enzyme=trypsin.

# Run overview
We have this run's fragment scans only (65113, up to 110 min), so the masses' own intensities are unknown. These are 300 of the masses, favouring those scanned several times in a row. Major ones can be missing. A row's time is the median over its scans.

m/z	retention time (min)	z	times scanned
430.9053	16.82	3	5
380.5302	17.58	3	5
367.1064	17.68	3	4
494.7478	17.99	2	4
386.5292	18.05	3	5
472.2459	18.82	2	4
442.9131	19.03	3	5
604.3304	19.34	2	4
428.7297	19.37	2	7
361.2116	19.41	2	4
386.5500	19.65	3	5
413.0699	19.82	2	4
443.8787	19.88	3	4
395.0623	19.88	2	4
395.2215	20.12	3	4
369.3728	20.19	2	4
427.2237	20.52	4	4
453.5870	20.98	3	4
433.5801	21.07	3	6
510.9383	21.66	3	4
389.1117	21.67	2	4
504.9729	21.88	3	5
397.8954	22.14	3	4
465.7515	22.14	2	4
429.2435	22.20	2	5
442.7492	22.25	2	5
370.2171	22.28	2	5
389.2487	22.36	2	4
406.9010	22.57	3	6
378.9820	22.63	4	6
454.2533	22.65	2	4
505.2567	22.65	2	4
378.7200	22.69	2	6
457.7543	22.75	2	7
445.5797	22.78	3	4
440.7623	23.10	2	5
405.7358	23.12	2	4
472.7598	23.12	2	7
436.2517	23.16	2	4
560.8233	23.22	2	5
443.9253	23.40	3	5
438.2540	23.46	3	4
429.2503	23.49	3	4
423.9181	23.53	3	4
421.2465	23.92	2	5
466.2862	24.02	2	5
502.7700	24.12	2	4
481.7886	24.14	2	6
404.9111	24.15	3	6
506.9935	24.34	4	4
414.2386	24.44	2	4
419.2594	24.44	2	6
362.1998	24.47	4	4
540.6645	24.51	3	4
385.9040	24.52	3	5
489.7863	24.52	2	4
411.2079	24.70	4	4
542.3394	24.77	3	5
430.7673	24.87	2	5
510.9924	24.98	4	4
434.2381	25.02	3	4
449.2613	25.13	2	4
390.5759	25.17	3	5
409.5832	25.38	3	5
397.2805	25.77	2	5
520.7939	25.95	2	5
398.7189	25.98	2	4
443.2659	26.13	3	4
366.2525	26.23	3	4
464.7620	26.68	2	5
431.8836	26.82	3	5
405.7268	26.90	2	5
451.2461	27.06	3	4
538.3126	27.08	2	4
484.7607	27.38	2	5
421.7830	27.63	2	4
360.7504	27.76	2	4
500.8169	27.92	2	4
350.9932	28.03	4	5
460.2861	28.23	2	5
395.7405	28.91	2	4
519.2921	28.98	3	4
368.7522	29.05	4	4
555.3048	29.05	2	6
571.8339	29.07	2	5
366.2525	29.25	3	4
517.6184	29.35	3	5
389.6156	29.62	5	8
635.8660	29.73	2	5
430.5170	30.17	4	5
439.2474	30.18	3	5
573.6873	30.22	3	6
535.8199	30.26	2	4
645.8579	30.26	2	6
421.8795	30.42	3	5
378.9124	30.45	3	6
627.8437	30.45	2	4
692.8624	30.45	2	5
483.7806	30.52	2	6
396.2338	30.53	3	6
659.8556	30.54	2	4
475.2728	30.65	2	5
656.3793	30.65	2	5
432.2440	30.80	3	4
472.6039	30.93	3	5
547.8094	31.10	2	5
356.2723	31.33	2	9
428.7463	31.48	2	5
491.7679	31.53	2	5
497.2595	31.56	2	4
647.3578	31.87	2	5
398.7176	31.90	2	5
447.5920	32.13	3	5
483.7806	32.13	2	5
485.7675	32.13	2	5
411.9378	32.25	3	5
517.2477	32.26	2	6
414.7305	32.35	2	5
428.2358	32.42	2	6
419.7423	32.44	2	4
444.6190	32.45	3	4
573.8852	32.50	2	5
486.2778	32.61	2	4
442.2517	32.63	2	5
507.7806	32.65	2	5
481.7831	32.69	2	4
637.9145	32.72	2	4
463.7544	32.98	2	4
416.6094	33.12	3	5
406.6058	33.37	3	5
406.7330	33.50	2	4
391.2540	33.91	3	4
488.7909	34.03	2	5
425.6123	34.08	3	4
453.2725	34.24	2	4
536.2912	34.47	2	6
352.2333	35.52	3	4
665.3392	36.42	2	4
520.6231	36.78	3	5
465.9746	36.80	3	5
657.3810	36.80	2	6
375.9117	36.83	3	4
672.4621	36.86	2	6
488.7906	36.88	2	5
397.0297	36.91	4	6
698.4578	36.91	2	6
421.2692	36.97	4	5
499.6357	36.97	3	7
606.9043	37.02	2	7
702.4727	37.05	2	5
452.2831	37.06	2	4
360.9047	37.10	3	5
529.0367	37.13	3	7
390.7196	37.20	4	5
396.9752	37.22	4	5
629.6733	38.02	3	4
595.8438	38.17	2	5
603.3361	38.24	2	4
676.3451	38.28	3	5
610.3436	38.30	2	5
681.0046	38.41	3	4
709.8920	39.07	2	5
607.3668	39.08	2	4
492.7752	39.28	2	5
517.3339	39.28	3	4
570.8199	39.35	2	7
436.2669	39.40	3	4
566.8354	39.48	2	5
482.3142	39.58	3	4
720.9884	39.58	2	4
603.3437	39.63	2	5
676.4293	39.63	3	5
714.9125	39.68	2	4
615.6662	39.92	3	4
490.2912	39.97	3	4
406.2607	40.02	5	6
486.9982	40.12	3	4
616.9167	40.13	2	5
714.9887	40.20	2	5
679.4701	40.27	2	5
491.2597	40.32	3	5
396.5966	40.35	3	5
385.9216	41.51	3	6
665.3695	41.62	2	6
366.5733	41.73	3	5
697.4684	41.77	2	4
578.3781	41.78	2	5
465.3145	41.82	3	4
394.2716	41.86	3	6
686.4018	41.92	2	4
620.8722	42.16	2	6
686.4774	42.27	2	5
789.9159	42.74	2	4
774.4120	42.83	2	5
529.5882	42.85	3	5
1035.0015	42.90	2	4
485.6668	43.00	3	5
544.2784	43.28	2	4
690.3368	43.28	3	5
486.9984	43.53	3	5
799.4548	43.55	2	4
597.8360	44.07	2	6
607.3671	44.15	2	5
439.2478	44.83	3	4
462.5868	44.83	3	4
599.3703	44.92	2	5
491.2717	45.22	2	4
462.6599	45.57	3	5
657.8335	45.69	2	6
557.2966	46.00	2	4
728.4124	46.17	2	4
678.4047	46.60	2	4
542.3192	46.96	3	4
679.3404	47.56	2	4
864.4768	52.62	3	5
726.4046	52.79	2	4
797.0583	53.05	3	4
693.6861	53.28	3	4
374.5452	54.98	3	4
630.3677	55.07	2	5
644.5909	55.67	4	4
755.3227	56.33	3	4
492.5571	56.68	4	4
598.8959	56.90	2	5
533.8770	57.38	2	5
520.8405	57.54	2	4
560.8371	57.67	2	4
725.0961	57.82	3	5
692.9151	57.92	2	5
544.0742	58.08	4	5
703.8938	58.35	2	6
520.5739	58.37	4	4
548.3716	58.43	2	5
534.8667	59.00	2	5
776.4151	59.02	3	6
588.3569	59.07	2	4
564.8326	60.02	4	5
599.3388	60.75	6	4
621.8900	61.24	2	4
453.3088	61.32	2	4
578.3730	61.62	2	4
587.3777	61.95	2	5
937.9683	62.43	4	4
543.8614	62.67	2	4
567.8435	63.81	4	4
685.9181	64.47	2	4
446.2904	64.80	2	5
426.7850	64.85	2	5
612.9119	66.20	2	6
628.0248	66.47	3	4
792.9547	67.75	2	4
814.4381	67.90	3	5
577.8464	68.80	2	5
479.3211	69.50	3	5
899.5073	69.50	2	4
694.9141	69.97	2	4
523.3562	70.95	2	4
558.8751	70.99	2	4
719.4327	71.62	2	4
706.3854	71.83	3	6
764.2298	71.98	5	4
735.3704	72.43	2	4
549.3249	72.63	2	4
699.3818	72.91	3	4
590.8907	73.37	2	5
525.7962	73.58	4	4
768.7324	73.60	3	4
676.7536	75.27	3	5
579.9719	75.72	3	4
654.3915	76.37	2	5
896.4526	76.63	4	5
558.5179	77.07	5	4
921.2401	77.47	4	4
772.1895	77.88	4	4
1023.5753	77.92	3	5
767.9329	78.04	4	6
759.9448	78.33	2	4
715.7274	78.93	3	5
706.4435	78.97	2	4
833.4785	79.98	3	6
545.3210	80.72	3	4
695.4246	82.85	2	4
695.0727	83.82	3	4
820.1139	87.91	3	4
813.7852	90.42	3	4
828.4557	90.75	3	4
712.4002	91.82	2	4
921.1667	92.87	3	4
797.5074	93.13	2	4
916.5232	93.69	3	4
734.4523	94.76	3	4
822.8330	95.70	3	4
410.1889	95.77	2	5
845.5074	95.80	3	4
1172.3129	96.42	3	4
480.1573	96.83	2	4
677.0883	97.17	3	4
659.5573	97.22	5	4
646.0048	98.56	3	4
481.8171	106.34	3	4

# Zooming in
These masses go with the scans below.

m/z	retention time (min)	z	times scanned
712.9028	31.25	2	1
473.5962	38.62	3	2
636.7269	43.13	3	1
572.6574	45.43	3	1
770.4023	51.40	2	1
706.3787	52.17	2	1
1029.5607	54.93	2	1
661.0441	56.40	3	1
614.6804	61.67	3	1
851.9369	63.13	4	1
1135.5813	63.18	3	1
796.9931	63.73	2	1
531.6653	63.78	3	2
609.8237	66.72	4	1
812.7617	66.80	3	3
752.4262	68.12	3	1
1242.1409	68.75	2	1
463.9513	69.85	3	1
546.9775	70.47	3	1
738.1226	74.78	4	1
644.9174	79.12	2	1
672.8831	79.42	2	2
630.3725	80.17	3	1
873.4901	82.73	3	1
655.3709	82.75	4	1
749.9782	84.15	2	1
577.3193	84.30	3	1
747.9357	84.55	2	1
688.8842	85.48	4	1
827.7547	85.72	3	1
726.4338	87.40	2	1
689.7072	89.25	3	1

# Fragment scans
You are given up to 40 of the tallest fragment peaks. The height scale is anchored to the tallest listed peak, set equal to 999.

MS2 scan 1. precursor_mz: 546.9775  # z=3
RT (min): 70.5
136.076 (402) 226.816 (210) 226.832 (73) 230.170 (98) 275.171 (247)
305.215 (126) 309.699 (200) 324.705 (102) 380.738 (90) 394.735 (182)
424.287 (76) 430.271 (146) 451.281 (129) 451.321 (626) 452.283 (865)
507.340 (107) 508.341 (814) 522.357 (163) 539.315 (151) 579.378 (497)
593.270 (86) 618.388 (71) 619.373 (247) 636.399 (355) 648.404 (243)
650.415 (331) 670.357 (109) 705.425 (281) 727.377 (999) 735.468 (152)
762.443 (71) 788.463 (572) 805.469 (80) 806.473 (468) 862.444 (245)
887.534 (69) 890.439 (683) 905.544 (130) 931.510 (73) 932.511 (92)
Sequence: [TMTpro]-FSMGYVAGAK[TMTpro] [99%]
Peak labels: 451.321 (y1), 522.357 (y2), 579.378 (y3), 650.415 (y4), 452.283 (b1), 539.315 (b2), 670.357 (b3), 727.377 (b4), 890.439 (b5), 424.287 (a1), 862.444 (a5), 136.076 (imm. Y), 305.215 (whole tag)

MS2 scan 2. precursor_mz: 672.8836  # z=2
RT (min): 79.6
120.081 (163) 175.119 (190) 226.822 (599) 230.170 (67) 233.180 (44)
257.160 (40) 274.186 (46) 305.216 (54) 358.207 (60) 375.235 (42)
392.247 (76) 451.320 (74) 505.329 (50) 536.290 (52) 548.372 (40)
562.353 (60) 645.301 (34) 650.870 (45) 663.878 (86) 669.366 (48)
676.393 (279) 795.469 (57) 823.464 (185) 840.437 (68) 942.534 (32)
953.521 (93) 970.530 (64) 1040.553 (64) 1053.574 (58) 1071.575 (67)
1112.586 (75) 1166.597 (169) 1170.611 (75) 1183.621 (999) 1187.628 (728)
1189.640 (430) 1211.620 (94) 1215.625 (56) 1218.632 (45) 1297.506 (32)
Sequence: [TMTpro]-SLGNFFTVR [99%]
Peak labels: 175.119 (y1), 274.186 (y2), 375.235 (y3), 669.366 (y5), 840.437 (y7), 953.521 (y8), 392.247 (b1), 505.329 (b2), 562.353 (b3), 676.393 (b4), 823.464 (b5), 970.530 (b6), 1071.575 (b7), 257.160 (y2-NH3), 358.207 (y3-NH3), 1053.574 (b7-H2O), 795.469 (a5), 942.534 (a6), 663.878 (precursor-H2O^2+), 120.081 (imm. F), 305.216 (whole tag)

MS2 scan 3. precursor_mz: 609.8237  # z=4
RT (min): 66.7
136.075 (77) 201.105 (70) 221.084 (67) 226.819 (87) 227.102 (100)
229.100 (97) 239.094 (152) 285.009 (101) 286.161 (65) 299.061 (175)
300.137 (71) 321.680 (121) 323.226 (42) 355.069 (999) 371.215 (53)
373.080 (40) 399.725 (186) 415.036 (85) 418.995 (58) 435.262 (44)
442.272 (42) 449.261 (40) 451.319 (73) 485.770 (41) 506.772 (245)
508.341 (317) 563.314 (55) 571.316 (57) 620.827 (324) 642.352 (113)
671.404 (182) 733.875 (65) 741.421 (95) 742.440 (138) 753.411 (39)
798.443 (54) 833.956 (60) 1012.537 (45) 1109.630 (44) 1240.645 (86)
Sequence: [TMTpro]-HEAVGVDLDPEPMAYGK[TMTpro] [99%]
Peak labels: 451.319 (y1), 508.341 (y2), 671.404 (y3), 742.440 (y4), 485.770 (y6^2+), 442.272 (b1), 571.316 (b2), 286.161 (b2^2+), 642.352 (b3), 321.680 (b3^2+), 741.421 (b4), 371.215 (b4^2+), 798.443 (b5), 399.725 (b5^2+), 449.261 (b6^2+), 1012.537 (b7), 506.772 (b7^2+), 563.314 (b8^2+), 1240.645 (b9), 620.827 (b9^2+), 733.875 (b11^2+), 201.105 (internal PM-CO), 227.102 (internal PE), 229.100 (internal PM), 300.137 (internal PMA), 136.075 (imm. Y)

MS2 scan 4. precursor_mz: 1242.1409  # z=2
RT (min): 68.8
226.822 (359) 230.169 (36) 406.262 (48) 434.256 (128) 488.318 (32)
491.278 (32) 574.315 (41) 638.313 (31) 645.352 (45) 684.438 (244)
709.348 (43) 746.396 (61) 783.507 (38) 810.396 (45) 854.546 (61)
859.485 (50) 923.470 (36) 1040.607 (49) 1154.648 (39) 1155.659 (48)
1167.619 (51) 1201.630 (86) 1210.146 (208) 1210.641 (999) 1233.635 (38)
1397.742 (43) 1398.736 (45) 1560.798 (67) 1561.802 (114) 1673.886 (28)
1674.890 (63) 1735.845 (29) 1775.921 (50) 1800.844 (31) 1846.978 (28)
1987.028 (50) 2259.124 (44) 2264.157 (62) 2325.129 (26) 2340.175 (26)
Sequence: [TMTpro]-EGM[Oxidation]ATIYNENGEAVPVTVLR [99%]
Peak labels: 488.318 (y4), 684.438 (y6), 783.507 (y7), 854.546 (y8), 1040.607 (y10), 1154.648 (y11), 1397.742 (y13), 1560.798 (y14), 1673.886 (y15), 434.256 (b1), 491.278 (b2), 638.313 (b3), 709.348 (b4), 810.396 (b5), 574.315 (b3-CH4SO), 645.352 (b4-CH4SO), 746.396 (b5-CH4SO), 859.485 (b6-CH4SO), 1735.845 (b14-CH4SO), 406.262 (a1), 1210.146 (precursor-CH4SO^2+), 1233.635 (precursor-NH3^2+), 1155.659 (y11 M+1), 1398.736 (y13 M+1), 1561.802 (y14 M+1)

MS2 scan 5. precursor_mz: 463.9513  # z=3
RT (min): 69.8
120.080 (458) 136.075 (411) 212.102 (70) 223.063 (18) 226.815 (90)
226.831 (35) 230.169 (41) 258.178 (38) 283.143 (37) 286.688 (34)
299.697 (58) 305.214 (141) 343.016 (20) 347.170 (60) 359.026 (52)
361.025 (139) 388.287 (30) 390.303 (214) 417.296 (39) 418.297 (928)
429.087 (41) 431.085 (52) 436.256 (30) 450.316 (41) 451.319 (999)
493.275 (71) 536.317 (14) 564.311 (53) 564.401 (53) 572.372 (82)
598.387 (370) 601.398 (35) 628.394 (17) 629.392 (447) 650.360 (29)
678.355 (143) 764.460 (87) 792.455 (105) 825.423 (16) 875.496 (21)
Sequence: [TMTpro]-IPGGYFK[TMTpro] [99%]
Peak labels: 451.319 (y1), 598.387 (y2), 299.697 (y2^2+), 875.496 (y5), 418.297 (b1), 572.372 (b3), 629.392 (b4), 792.455 (b5), 390.303 (a1), 601.398 (a4), 764.460 (a5), 212.102 (internal PGG), 120.080 (imm. F), 136.075 (imm. Y), 305.214 (whole tag)

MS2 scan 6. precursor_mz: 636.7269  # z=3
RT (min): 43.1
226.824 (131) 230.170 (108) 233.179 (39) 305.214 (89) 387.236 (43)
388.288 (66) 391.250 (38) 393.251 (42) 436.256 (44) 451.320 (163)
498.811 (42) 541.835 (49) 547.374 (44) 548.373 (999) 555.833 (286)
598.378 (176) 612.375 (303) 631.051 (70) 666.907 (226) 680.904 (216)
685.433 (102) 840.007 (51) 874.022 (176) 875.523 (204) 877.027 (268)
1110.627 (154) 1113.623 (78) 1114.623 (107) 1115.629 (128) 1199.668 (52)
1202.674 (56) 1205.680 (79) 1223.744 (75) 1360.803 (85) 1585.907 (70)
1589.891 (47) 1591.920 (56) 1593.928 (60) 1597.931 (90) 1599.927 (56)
Sequence: [TMTpro]-MK[TMTpro]QNLHPK[TMTpro] [65%]; [TMTpro]-MK[TMTpro]QNIHPK[TMTpro] [35%]
Leucine and isoleucine cannot be told apart here.
Peak labels under the best match: 451.320 (y1), 548.373 (y2), 685.433 (y3), 436.256 (b1), 498.811 (b3^2+), 555.833 (b4^2+), 1223.744 (b5), 612.375 (b5^2+), 1360.803 (b6), 680.904 (b6^2+), 391.250 (y4-NH3^2+), 631.051 (precursor-NH3^3+), 305.214 (whole tag)

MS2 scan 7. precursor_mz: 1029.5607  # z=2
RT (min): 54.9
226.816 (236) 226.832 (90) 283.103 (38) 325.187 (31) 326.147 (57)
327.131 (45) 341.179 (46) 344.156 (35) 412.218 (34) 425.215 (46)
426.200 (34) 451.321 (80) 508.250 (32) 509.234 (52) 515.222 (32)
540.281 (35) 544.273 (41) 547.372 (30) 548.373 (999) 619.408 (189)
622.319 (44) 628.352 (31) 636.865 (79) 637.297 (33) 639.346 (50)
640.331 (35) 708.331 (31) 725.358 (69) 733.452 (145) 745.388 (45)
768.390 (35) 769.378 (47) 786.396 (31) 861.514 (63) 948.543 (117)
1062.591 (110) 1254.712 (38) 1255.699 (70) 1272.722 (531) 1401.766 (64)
Sequence: ANTGVTLEPINSQNAPK[TMTpro] [99%]
Peak labels: 451.321 (y1), 548.373 (y2), 619.408 (y3), 733.452 (y4), 861.514 (y5), 948.543 (y6), 1062.591 (y7), 1272.722 (y9), 636.865 (y9^2+), 1401.766 (y10), 344.156 (b4), 544.273 (b6), 786.396 (b8), 1254.712 (y9-H2O), 1255.699 (y9-NH3), 628.352 (y9-NH3^2+), 326.147 (b4-H2O), 327.131 (b4-NH3), 425.215 (b5-H2O), 426.200 (b5-NH3), 639.346 (b7-H2O), 640.331 (b7-NH3), 768.390 (b8-H2O), 769.378 (b8-NH3), 325.187 (internal PIN), 412.218 (internal PINS), 540.281 (internal PINSQ)

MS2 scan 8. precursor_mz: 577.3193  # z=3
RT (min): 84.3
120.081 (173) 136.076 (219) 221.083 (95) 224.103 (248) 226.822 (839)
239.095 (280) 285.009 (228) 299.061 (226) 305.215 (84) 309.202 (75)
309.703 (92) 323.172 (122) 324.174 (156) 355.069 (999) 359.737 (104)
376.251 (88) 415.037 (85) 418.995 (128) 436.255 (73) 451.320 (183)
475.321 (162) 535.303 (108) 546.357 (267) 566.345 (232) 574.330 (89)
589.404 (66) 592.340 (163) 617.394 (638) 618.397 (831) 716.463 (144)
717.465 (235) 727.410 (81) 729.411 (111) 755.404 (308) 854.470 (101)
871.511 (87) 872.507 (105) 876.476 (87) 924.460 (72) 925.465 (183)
Sequence: [TMTpro]-WTYVFYDK[TMTpro] [99%]
Peak labels: 451.320 (y1), 566.345 (y2), 729.411 (y3), 876.476 (y4), 592.340 (b2), 755.404 (b3), 854.470 (b4), 574.330 (b2-H2O), 727.410 (a3), 120.081 (imm. F), 136.076 (imm. Y), 305.215 (whole tag)

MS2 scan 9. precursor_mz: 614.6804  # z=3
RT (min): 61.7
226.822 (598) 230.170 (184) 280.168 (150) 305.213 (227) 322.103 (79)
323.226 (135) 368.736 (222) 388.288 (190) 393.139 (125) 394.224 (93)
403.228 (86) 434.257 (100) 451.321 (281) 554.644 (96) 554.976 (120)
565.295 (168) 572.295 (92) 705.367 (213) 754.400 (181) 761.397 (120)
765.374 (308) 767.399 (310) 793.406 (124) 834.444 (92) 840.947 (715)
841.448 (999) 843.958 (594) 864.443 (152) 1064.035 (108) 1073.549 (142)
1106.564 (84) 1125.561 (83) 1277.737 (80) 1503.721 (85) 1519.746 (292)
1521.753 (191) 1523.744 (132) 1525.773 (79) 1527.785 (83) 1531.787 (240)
Sequence: [TMTpro]-EMAEVLEERK[TMTpro] [99%]
Peak labels: 451.321 (y1), 368.736 (y3^2+), 1277.737 (y8), 434.257 (b1), 565.295 (b2), 765.374 (b4), 864.443 (b5), 1106.564 (b7), 305.213 (whole tag)

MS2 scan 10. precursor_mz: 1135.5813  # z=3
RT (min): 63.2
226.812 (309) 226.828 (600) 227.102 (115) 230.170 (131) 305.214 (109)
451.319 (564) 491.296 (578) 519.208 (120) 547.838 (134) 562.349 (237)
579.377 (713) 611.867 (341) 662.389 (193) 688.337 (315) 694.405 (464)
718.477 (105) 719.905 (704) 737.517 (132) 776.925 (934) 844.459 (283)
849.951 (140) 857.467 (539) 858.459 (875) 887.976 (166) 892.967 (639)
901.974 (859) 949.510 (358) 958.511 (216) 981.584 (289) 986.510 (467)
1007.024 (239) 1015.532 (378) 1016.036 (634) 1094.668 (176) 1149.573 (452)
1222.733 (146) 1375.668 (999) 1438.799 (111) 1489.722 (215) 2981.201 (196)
Sequence: [TMTpro]-K[TMTpro]EDIQTDNYSLNPEYEYDQK[TMTpro] [99%]
Peak labels: 451.319 (y1), 579.377 (y2), 694.405 (y3), 857.467 (y4), 986.510 (y5), 1149.573 (y6), 1375.668 (y8), 688.337 (y8^2+), 1489.722 (y9), 737.517 (b1), 981.584 (b3), 491.296 (b3^2+), 1094.668 (b4), 547.838 (b4^2+), 1222.733 (b5), 611.867 (b5^2+), 662.389 (b6^2+), 1438.799 (b7), 719.905 (b7^2+), 776.925 (b8^2+), 858.459 (b9^2+), 901.974 (b10^2+), 958.511 (b11^2+), 1015.532 (b12^2+), 562.349 (y2-NH3), 849.951 (b9-NH3^2+), 892.967 (b10-H2O^2+), 949.510 (b11-H2O^2+), 1007.024 (b12-NH3^2+), 227.102 (internal PE), 519.208 (internal PEYE), 305.214 (whole tag), 1016.036 (b12^2+ M+1)

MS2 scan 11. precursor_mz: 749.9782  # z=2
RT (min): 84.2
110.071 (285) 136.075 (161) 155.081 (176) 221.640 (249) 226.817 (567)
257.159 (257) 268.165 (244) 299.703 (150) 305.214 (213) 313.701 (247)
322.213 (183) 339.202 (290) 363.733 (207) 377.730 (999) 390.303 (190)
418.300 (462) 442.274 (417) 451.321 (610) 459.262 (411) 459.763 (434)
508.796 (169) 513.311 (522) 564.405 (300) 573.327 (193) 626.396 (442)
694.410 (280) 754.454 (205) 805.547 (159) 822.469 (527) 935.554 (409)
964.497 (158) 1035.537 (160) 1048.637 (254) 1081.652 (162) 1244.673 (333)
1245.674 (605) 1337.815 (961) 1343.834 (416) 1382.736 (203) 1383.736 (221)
Sequence: [TMTpro]-LFEQIIK[TMTpro] [99%]
Peak labels: 451.321 (y1), 564.405 (y2), 805.547 (y4), 1081.652 (y6), 418.300 (b1), 694.410 (b3), 822.469 (b4), 935.554 (b5), 1048.637 (b6), 390.303 (a1), 305.214 (whole tag)

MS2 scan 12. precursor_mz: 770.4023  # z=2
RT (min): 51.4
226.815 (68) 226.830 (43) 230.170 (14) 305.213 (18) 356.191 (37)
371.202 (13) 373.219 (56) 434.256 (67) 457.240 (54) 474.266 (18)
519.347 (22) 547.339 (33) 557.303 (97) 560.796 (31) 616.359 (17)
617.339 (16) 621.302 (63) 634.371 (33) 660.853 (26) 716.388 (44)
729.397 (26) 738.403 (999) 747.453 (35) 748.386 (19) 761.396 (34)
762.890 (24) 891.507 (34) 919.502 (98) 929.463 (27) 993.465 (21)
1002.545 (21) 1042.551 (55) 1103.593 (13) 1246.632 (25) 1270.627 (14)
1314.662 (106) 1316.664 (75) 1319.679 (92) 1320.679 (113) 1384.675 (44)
Sequence: [TMTpro]-EISIGDM[Oxidation]TPTR [99%]
Peak labels: 373.219 (y3), 474.266 (y4), 621.302 (y5), 993.465 (y9), 434.256 (b1), 547.339 (b2), 634.371 (b3), 747.453 (b4), 919.502 (b6), 356.191 (y3-NH3), 457.240 (y4-NH3), 557.303 (y5-CH4SO), 929.463 (y9-CH4SO), 1042.551 (y10-CH4SO), 616.359 (b3-H2O), 1002.545 (b7-CH4SO), 1103.593 (b8-CH4SO), 1246.632 (b9-H2O), 519.347 (a2), 891.507 (a6), 738.403 (precursor-CH4SO^2+), 761.396 (precursor-H2O^2+), 305.213 (whole tag)

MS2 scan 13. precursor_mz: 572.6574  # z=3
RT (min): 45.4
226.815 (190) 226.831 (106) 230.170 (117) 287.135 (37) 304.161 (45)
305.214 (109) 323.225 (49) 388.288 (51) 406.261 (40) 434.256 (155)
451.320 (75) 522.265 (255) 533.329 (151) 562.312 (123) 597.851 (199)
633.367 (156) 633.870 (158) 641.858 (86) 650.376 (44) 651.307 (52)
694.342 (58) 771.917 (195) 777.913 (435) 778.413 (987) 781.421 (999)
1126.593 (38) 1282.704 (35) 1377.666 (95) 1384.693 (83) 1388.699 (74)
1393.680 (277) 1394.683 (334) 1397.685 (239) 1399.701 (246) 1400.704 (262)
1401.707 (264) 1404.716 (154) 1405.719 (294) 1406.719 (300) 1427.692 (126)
Sequence: [TMTpro]-EQAK[TMTpro]EAFER [99%]
Peak labels: 304.161 (y2), 522.265 (y4), 651.307 (y5), 1282.704 (y8), 641.858 (y8^2+), 434.256 (b1), 562.312 (b2), 533.329 (b4^2+), 597.851 (b5^2+), 633.367 (b6^2+), 287.135 (y2-NH3), 406.261 (a1), 305.214 (whole tag), 633.870 (b6^2+ M+1)

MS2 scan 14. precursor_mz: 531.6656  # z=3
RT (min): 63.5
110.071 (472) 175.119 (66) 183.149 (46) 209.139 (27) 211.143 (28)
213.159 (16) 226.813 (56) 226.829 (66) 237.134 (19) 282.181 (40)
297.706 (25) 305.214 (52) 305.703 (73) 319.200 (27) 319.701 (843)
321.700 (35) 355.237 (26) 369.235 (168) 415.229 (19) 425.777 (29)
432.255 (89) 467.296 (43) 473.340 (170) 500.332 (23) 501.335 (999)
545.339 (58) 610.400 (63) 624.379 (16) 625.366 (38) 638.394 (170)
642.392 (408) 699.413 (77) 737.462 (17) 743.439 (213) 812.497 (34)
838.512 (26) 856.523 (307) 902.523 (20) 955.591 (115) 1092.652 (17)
Sequence: [TMTpro]-PVHVLTPIASVR [99%]
Peak labels: 175.119 (y1), 432.255 (y4), 545.339 (y5), 642.392 (y6), 321.700 (y6^2+), 743.439 (y7), 856.523 (y8), 955.591 (y9), 319.200 (y9^3+), 1092.652 (y10), 501.335 (b2), 638.394 (b3), 319.701 (b3^2+), 737.462 (b4), 369.235 (b4^2+), 425.777 (b5^2+), 415.229 (y4-NH3), 624.379 (y6-H2O), 625.366 (y6-NH3), 838.512 (y8-H2O), 467.296 (b6-H2O^2+), 473.340 (a2), 610.400 (a3), 183.149 (internal PI-CO), 209.139 (internal VH-CO), 211.143 (internal PI), 213.159 (internal VL), 237.134 (internal VH), 282.181 (internal PIA), 110.071 (imm. H), 305.214 (whole tag)

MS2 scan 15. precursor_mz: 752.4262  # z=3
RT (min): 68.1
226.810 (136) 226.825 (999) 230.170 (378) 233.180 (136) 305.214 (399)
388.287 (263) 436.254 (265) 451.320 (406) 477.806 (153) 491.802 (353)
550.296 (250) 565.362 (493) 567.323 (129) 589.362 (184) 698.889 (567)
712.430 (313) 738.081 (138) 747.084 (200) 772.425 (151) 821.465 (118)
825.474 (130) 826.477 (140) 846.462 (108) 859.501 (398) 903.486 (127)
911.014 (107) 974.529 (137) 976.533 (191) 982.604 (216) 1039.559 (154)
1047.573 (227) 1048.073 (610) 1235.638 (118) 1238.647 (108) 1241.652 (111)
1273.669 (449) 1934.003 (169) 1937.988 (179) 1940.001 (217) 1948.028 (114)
Sequence: [TMTpro]-MNK[TMTpro]PTTDFFNK[TMTpro] [99%]
Peak labels: 451.320 (y1), 565.362 (y2), 712.430 (y3), 859.501 (y4), 974.529 (y5), 1273.669 (y8), 436.254 (b1), 550.296 (b2), 982.604 (b3), 491.802 (b3^2+), 698.889 (b7^2+), 772.425 (b8^2+), 305.214 (whole tag)

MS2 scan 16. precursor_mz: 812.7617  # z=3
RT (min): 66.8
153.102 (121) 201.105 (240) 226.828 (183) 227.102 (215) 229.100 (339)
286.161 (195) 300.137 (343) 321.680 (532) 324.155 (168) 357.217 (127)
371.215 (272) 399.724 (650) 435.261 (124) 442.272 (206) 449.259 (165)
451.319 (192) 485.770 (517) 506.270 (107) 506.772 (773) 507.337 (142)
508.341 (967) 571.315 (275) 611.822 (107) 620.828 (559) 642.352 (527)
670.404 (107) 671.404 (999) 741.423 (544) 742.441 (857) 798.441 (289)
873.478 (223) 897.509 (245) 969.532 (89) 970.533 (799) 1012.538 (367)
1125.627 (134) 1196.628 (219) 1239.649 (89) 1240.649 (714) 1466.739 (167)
Same neutral mass as scan 3, in a different charge state and at about the same time. The peaks in common include scan 3's b7^2+, b9, b9^2+, y1, y2, y3, y4 and y6^2+.
Sequence: [TMTpro]-HEAVGVDLDPEPMAYGK[TMTpro] [99%]
Peak labels: 451.319 (y1), 508.341 (y2), 671.404 (y3), 742.441 (y4), 873.478 (y5), 970.533 (y6), 485.770 (y6^2+), 1196.628 (y8), 442.272 (b1), 571.315 (b2), 286.161 (b2^2+), 642.352 (b3), 321.680 (b3^2+), 741.423 (b4), 371.215 (b4^2+), 798.441 (b5), 399.724 (b5^2+), 897.509 (b6), 449.259 (b6^2+), 1012.538 (b7), 506.772 (b7^2+), 1125.627 (b8), 1240.649 (b9), 620.828 (b9^2+), 1466.739 (b11), 611.822 (b9-H2O^2+), 201.105 (internal PM-CO), 227.102 (internal PE), 229.100 (internal PM), 300.137 (internal PMA), 324.155 (internal PEP)

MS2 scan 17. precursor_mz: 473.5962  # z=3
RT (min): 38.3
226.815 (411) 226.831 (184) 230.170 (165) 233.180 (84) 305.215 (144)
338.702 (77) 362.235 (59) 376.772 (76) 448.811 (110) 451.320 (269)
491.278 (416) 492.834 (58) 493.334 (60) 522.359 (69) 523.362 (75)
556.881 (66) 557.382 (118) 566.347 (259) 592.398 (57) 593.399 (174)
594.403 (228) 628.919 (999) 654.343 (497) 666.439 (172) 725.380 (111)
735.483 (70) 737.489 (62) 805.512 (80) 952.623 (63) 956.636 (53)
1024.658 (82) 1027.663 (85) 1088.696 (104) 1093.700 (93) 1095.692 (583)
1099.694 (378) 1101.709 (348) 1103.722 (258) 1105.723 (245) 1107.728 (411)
Sequence: [TMTpro]-GEYAQDK[TMTpro] [99%]
Peak labels: 451.320 (y1), 566.347 (y2), 362.235 (b1), 491.278 (b2), 654.343 (b3), 725.380 (b4), 338.702 (y3-H2O^2+), 305.215 (whole tag)

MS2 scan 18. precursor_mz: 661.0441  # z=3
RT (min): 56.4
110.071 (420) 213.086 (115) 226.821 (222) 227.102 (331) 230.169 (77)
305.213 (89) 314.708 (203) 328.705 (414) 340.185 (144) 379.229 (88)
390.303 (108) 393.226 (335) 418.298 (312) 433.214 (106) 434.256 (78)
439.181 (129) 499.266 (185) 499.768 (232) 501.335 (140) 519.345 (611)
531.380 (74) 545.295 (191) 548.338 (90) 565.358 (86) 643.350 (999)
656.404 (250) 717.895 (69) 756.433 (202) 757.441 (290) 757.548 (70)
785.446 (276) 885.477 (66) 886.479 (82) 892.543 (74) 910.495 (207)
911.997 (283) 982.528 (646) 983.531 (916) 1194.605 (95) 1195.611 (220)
Sequence: [TMTpro]-ELN[Deamidated]GRVDVVENK[TMTpro] [40%]
Peak labels: 565.358 (y2), 892.543 (y5), 717.895 (y10^2+), 434.256 (b1), 545.295 (b7^2+), 548.338 (y2-NH3), 519.345 (a2), 305.213 (whole tag)

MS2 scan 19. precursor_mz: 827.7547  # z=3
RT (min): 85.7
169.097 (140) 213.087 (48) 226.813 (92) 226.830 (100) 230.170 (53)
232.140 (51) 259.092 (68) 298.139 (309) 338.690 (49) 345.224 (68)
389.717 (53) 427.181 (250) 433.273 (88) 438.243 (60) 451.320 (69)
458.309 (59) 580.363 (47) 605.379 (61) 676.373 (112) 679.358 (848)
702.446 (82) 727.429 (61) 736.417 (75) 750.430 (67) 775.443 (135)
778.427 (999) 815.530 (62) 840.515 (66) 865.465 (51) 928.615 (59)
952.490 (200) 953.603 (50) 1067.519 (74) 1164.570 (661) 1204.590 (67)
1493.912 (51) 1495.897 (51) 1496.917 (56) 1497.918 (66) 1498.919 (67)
Sequence: [TMTpro]-SATDVPAEELPDSEMFLLGR [99%]
Peak labels: 232.140 (y2), 345.224 (y3), 458.309 (y4), 605.379 (y5), 736.417 (y6), 865.465 (y7), 952.490 (y8), 1067.519 (y9), 1164.570 (y10), 679.358 (b4), 778.427 (b5), 1204.590 (b9), 750.430 (a5), 169.097 (internal PA), 213.087 (internal PD), 259.092 (internal EE), 298.139 (internal PAE), 427.181 (internal PAEE)

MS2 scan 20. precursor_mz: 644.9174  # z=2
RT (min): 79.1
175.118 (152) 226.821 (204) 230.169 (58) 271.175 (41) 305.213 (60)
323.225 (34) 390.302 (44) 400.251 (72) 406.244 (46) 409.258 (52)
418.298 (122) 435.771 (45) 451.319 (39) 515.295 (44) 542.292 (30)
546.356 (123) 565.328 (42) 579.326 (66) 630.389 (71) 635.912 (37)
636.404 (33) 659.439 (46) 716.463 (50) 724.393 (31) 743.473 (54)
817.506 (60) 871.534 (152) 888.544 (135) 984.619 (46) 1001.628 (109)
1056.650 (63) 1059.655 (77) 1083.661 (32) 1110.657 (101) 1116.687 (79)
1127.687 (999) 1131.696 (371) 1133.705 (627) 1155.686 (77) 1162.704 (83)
Sequence: [TMTpro]-LQLGTALLR [99%]
Peak labels: 175.118 (y1), 630.389 (y6), 743.473 (y7), 871.534 (y8), 418.298 (b1), 546.356 (b2), 659.439 (b3), 716.463 (b4), 817.506 (b5), 888.544 (b6), 1001.628 (b7), 271.175 (y2-NH3), 390.302 (a1), 635.912 (precursor-H2O^2+), 636.404 (precursor-NH3^2+), 305.213 (whole tag)

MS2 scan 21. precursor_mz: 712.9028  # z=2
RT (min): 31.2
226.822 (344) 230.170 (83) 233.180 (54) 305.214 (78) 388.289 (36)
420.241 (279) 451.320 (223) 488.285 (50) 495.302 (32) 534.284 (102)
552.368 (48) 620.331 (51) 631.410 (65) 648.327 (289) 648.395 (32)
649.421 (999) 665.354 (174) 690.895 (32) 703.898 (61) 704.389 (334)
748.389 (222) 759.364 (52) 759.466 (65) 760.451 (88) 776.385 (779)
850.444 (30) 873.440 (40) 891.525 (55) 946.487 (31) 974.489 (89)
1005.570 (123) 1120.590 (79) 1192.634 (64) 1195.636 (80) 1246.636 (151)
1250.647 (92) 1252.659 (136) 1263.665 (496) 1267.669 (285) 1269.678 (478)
Sequence: [TMTpro]-DNNQPTK[TMTpro] [99%]
Peak labels: 451.320 (y1), 552.368 (y2), 649.421 (y3), 891.525 (y5), 1005.570 (y6), 420.241 (b1), 534.284 (b2), 648.327 (b3), 776.385 (b4), 873.440 (b5), 974.489 (b6), 631.410 (y3-H2O), 759.466 (y4-H2O), 760.451 (y4-NH3), 759.364 (b4-NH3), 620.331 (a3), 748.389 (a4), 946.487 (a6), 703.898 (precursor-H2O^2+), 704.389 (precursor-NH3^2+), 305.214 (whole tag)

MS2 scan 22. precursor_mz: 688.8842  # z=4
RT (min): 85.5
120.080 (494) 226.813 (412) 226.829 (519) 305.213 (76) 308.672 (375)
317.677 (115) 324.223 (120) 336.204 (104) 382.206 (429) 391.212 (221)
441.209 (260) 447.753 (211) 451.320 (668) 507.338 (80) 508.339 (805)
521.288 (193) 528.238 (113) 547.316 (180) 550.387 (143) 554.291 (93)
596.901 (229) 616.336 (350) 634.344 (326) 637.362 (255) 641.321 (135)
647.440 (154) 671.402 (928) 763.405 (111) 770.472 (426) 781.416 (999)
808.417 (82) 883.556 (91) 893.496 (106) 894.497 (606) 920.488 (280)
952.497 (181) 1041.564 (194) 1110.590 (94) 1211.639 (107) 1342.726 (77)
Sequence: [TMTpro]-NQSFLFSTLSPSQQIVYGK[TMTpro] [99%]
Peak labels: 451.320 (y1), 508.339 (y2), 671.402 (y3), 336.204 (y3^2+), 770.472 (y4), 883.556 (y5), 547.316 (b2), 634.344 (b3), 781.416 (b4), 894.497 (b5), 1041.564 (b6), 1342.726 (b9), 616.336 (b3-H2O), 763.405 (b4-H2O), 1110.590 (b7-H2O), 1211.639 (b8-H2O), 441.209 (internal PSQQ), 554.291 (internal PSQQI), 120.080 (imm. F), 305.213 (whole tag)

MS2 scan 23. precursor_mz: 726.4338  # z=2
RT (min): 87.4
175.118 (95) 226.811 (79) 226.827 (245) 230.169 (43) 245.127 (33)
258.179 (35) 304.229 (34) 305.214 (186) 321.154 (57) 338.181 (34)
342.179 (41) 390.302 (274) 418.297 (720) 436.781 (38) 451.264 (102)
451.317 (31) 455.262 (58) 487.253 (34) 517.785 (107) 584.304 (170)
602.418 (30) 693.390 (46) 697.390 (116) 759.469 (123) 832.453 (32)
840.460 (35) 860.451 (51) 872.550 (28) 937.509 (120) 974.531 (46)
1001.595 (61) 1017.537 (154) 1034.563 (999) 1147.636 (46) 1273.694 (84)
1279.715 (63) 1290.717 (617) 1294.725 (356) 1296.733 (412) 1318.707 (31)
Sequence: [TMTpro]-LPPFIEIYR [99%]
Peak labels: 175.118 (y1), 338.181 (y2), 451.264 (y3), 693.390 (y5), 840.460 (y6), 937.509 (y7), 1034.563 (y8), 517.785 (y8^2+), 418.297 (b1), 759.469 (b4), 872.550 (b5), 1001.595 (b6), 321.154 (y2-NH3), 1017.537 (y8-NH3), 390.302 (a1), 245.127 (internal PF), 342.179 (internal PPF), 455.262 (internal PPFI), 487.253 (internal PFIE), 584.304 (internal PPFIE), 697.390 (internal PPFIEI), 305.214 (whole tag)

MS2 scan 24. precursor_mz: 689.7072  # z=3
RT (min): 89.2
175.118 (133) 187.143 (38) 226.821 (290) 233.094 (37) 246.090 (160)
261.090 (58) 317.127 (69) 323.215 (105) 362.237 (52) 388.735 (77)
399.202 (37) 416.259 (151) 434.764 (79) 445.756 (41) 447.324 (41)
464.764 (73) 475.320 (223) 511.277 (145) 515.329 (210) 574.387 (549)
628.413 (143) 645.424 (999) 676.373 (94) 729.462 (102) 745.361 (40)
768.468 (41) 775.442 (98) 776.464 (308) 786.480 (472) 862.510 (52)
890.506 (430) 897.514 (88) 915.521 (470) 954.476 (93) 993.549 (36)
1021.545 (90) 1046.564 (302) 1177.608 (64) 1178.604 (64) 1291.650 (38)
Sequence: [TMTpro]-GLVAMNMMEGTLVQIR [99%]
Peak labels: 175.118 (y1), 416.259 (y3), 515.329 (y4), 628.413 (y5), 729.462 (y6), 786.480 (y7), 915.521 (y8), 1046.564 (y9), 1177.608 (y10), 1291.650 (y11), 362.237 (b1), 475.320 (b2), 574.387 (b3), 645.424 (b4), 776.464 (b5), 890.506 (b6), 1021.545 (b7), 768.468 (y7-H2O), 897.514 (y8-H2O), 447.324 (a2), 862.510 (a6), 993.549 (a7), 233.094 (internal ME-CO), 246.090 (internal MN), 261.090 (internal ME), 317.127 (internal AMN), 1178.604 (y10 M+1)

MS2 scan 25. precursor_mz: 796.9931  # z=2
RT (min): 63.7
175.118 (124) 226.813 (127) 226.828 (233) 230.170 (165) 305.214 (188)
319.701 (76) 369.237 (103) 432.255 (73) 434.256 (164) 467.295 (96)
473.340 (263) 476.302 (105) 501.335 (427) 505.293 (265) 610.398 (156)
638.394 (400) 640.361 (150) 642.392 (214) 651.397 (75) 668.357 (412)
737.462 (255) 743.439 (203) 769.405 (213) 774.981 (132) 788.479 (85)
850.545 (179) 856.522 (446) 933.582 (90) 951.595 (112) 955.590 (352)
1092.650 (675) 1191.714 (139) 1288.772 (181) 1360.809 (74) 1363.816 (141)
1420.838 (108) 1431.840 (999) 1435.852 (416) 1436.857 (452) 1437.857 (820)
The same neutral mass as scan 14, at another charge and at about the same time. The peaks in common include that scan's b4, y1, y4, y6, y7, y8, y9 and y10.
Sequence: [TMTpro]-PVHVLTPIASVR [99%]
Peak labels: 175.118 (y1), 432.255 (y4), 642.392 (y6), 743.439 (y7), 856.522 (y8), 955.590 (y9), 1092.650 (y10), 1191.714 (y11), 501.335 (b2), 638.394 (b3), 737.462 (b4), 850.545 (b5), 951.595 (b6), 476.302 (b6^2+), 933.582 (b6-H2O), 467.295 (b6-H2O^2+), 651.397 (b10-H2O^2+), 473.340 (a2), 610.398 (a3), 788.479 (precursor-NH3^2+), 305.214 (whole tag)

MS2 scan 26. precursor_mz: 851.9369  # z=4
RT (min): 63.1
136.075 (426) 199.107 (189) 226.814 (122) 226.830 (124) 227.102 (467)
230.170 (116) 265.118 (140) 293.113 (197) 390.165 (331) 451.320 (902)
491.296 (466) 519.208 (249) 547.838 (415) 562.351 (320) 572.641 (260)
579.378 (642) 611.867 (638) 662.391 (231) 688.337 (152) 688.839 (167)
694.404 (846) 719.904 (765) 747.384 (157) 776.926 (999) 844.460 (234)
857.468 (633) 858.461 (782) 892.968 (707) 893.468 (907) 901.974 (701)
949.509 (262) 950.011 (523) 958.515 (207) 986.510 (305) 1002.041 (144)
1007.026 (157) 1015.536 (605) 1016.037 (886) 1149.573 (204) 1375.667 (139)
Same neutral mass as scan 10, at another charge and at about the same time. The peaks in common include scan 10's y1, y2, y3, y4, y5, y6, y8 and y8^2+.
Sequence: [TMTpro]-K[TMTpro]EDIQTDNYSLNPEYEYDQK[TMTpro] [99%]
Peak labels: 451.320 (y1), 579.378 (y2), 694.404 (y3), 857.468 (y4), 986.510 (y5), 1149.573 (y6), 1375.667 (y8), 688.337 (y8^2+), 491.296 (b3^2+), 547.838 (b4^2+), 611.867 (b5^2+), 662.391 (b6^2+), 719.904 (b7^2+), 776.926 (b8^2+), 858.461 (b9^2+), 901.974 (b10^2+), 958.515 (b11^2+), 1015.536 (b12^2+), 562.351 (y2-NH3), 892.968 (b10-H2O^2+), 893.468 (b10-NH3^2+), 949.509 (b11-H2O^2+), 950.011 (b11-NH3^2+), 1007.026 (b12-NH3^2+), 199.107 (internal PE-CO), 227.102 (internal PE), 265.118 (internal EY-CO), 293.113 (internal EY), 390.165 (internal PEY), 519.208 (internal PEYE), 136.075 (imm. Y), 688.839 (y8^2+ M+1), 1016.037 (b12^2+ M+1)

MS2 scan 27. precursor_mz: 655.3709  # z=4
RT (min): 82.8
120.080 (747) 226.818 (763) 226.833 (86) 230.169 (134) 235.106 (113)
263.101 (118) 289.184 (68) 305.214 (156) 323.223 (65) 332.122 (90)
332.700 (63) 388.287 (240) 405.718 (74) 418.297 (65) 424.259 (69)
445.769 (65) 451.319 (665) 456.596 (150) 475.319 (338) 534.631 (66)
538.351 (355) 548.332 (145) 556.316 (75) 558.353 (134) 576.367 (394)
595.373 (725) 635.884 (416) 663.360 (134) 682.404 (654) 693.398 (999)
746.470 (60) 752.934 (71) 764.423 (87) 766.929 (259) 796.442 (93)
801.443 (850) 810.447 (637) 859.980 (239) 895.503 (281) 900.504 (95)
Sequence: [TMTpro]-GLTFDK[TMTpro]DFSVAFSGSK[TMTpro] [99%]
Peak labels: 451.319 (y1), 538.351 (y2), 595.373 (y3), 682.404 (y4), 900.504 (y6), 475.319 (b2), 576.367 (b3), 635.884 (b6^2+), 693.398 (b7^2+), 766.929 (b8^2+), 810.447 (b9^2+), 859.980 (b10^2+), 895.503 (b11^2+), 289.184 (y3-H2O^2+), 332.700 (y4-H2O^2+), 558.353 (b3-H2O), 801.443 (b9-H2O^2+), 235.106 (internal FS), 263.101 (internal FD), 548.332 (internal DK[TMTpro]), 663.360 (internal DK[TMTpro]D), 120.080 (imm. F), 305.214 (whole tag)

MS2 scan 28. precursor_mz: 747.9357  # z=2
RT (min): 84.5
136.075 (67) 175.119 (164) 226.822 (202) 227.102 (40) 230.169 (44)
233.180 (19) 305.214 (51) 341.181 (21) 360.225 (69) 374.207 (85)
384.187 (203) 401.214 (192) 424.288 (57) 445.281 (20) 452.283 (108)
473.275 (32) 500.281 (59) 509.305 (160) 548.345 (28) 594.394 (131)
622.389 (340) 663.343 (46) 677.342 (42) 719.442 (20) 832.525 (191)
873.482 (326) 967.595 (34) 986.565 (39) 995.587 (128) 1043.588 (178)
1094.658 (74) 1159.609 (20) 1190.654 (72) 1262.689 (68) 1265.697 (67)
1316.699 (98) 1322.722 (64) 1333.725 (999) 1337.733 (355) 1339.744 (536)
Sequence: [TMTpro]-FGLPIYVPER [99%]
Peak labels: 175.119 (y1), 401.214 (y3), 500.281 (y4), 663.343 (y5), 873.482 (y7), 986.565 (y8), 1043.588 (y9), 452.283 (b1), 509.305 (b2), 622.389 (b3), 719.442 (b4), 832.525 (b5), 995.587 (b6), 1094.658 (b7), 384.187 (y3-NH3), 424.288 (a1), 594.394 (a3), 967.595 (a6), 227.102 (internal PE), 374.207 (internal PIY), 473.275 (internal PIYV), 136.075 (imm. Y), 305.214 (whole tag)

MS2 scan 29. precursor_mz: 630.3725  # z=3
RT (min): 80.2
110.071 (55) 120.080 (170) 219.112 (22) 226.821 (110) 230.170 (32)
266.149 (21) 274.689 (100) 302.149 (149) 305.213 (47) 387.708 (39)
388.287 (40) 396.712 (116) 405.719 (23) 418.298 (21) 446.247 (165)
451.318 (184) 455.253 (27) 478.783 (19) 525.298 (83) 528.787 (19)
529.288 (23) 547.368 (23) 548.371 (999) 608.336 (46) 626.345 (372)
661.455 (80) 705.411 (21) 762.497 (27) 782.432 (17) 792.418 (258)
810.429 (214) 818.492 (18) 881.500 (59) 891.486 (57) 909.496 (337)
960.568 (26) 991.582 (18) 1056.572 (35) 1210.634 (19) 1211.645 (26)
Sequence: [TMTpro]-GYTPSVFATLPK[TMTpro] [99%]
Peak labels: 451.318 (y1), 548.371 (y2), 274.689 (y2^2+), 661.455 (y3), 762.497 (y4), 525.298 (b2), 626.345 (b3), 810.429 (b5), 909.496 (b6), 1056.572 (b7), 608.336 (b3-H2O), 792.418 (b5-H2O), 891.486 (b6-H2O), 1210.634 (b9-H2O), 782.432 (a5), 881.500 (a6), 219.112 (internal FA), 120.080 (imm. F), 305.213 (whole tag), 1211.645 (b9-H2O M+1)

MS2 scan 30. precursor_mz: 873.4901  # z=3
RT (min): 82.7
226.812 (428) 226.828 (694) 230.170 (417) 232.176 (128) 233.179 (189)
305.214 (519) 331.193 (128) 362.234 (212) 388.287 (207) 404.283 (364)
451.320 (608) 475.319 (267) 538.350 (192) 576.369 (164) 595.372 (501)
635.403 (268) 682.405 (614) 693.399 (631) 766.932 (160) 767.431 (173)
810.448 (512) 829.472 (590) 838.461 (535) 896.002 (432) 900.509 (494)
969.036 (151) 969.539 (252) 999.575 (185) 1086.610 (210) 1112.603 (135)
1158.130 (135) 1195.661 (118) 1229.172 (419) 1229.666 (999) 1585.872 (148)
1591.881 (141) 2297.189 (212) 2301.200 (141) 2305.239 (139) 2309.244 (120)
The same neutral mass as scan 27, in a different charge state and at about the same time. Recurring here: scan 27's b7^2+, b8^2+, b9^2+, y1, y2, y3, y4 and y6.
Sequence: [TMTpro]-GLTFDK[TMTpro]DFSVAFSGSK[TMTpro] [99%]
Peak labels: 451.320 (y1), 538.350 (y2), 595.372 (y3), 682.405 (y4), 829.472 (y5), 900.509 (y6), 999.575 (y7), 1086.610 (y8), 362.234 (b1), 475.319 (b2), 576.369 (b3), 838.461 (b5), 693.399 (b7^2+), 766.932 (b8^2+), 810.448 (b9^2+), 969.036 (b12^2+), 305.214 (whole tag), 767.431 (b8^2+ M+1), 969.539 (b12^2+ M+1)

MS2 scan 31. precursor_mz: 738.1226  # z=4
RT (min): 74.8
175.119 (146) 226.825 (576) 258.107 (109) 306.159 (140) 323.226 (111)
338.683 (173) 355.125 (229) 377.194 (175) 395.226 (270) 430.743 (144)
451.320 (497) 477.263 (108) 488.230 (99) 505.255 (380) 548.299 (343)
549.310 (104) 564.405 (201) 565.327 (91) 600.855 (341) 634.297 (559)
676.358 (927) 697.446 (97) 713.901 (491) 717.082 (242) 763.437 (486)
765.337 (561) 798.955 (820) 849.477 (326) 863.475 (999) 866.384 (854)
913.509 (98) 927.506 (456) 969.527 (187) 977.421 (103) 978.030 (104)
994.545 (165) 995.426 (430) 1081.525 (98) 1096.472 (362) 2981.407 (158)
Sequence: [TMTpro]-DGAQLAALRPEVAEQTETMEQAMR [99%]
Peak labels: 175.119 (y1), 306.159 (y2), 377.194 (y3), 505.255 (y4), 634.297 (y5), 765.337 (y6), 866.384 (y7), 995.426 (y8), 1096.472 (y9), 477.263 (b2), 548.299 (b3), 676.358 (b4), 600.855 (b9^2+), 713.901 (b11^2+), 763.437 (b12^2+), 798.955 (b13^2+), 863.475 (b14^2+), 927.506 (b15^2+), 978.030 (b16^2+), 488.230 (y4-NH3), 977.421 (y8-H2O), 913.509 (b7-H2O), 258.107 (internal EQ)

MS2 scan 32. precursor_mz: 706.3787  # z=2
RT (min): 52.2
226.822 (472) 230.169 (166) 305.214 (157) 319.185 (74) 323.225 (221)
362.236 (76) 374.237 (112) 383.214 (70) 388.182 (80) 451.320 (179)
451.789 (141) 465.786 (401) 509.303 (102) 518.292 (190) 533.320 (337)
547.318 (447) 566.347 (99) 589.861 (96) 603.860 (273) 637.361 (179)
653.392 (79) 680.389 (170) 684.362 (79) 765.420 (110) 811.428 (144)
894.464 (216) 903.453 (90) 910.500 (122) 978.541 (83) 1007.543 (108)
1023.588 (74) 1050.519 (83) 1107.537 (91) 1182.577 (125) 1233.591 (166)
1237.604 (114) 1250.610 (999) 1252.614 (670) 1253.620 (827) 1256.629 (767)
Sequence: [TMTpro]-GFQQELTER [90%]
Peak labels: 518.292 (y4), 903.453 (y7), 1050.519 (y8), 362.236 (b1), 509.303 (b2), 637.361 (b3), 765.420 (b4), 894.464 (b5), 1007.543 (b6), 388.182 (y3-NH3), 305.214 (whole tag)

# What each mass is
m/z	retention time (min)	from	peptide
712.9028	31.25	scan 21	[TMTpro]-DNNQPTK[TMTpro]
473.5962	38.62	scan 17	[TMTpro]-GEYAQDK[TMTpro]
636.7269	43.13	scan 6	[TMTpro]-MK[TMTpro]QNLHPK[TMTpro] (I or L uncertain)
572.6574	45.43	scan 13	[TMTpro]-EQAK[TMTpro]EAFER
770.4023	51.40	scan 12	[TMTpro]-EISIGDM[Oxidation]TPTR
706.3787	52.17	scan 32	[TMTpro]-GFQQELTER
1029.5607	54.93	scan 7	ANTGVTLEPINSQNAPK[TMTpro]
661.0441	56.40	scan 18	[TMTpro]-ELN[Deamidated]GRVDVVENK[TMTpro] (only a guess)
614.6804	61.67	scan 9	[TMTpro]-EMAEVLEERK[TMTpro]
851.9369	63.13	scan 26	[TMTpro]-K[TMTpro]EDIQTDNYSLNPEYEYDQK[TMTpro]
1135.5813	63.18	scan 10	[TMTpro]-K[TMTpro]EDIQTDNYSLNPEYEYDQK[TMTpro]
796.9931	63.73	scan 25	[TMTpro]-PVHVLTPIASVR
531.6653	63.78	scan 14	[TMTpro]-PVHVLTPIASVR
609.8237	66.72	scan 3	[TMTpro]-HEAVGVDLDPEPMAYGK[TMTpro]
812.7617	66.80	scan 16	[TMTpro]-HEAVGVDLDPEPMAYGK[TMTpro]
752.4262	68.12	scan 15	[TMTpro]-MNK[TMTpro]PTTDFFNK[TMTpro]
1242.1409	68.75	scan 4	[TMTpro]-EGM[Oxidation]ATIYNENGEAVPVTVLR
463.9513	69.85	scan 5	[TMTpro]-IPGGYFK[TMTpro]
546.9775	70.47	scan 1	[TMTpro]-FSMGYVAGAK[TMTpro]
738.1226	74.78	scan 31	[TMTpro]-DGAQLAALRPEVAEQTETMEQAMR
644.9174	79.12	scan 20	[TMTpro]-LQLGTALLR
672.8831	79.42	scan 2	[TMTpro]-SLGNFFTVR
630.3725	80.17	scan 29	[TMTpro]-GYTPSVFATLPK[TMTpro]
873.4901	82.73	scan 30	[TMTpro]-GLTFDK[TMTpro]DFSVAFSGSK[TMTpro]
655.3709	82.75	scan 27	[TMTpro]-GLTFDK[TMTpro]DFSVAFSGSK[TMTpro]
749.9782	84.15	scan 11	[TMTpro]-LFEQIIK[TMTpro]
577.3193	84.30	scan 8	[TMTpro]-WTYVFYDK[TMTpro]
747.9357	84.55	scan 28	[TMTpro]-FGLPIYVPER
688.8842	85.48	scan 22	[TMTpro]-NQSFLFSTLSPSQQIVYGK[TMTpro]
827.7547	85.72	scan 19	[TMTpro]-SATDVPAEELPDSEMFLLGR
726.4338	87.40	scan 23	[TMTpro]-LPPFIEIYR
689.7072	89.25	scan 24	[TMTpro]-GLVAMNMMEGTLVQIR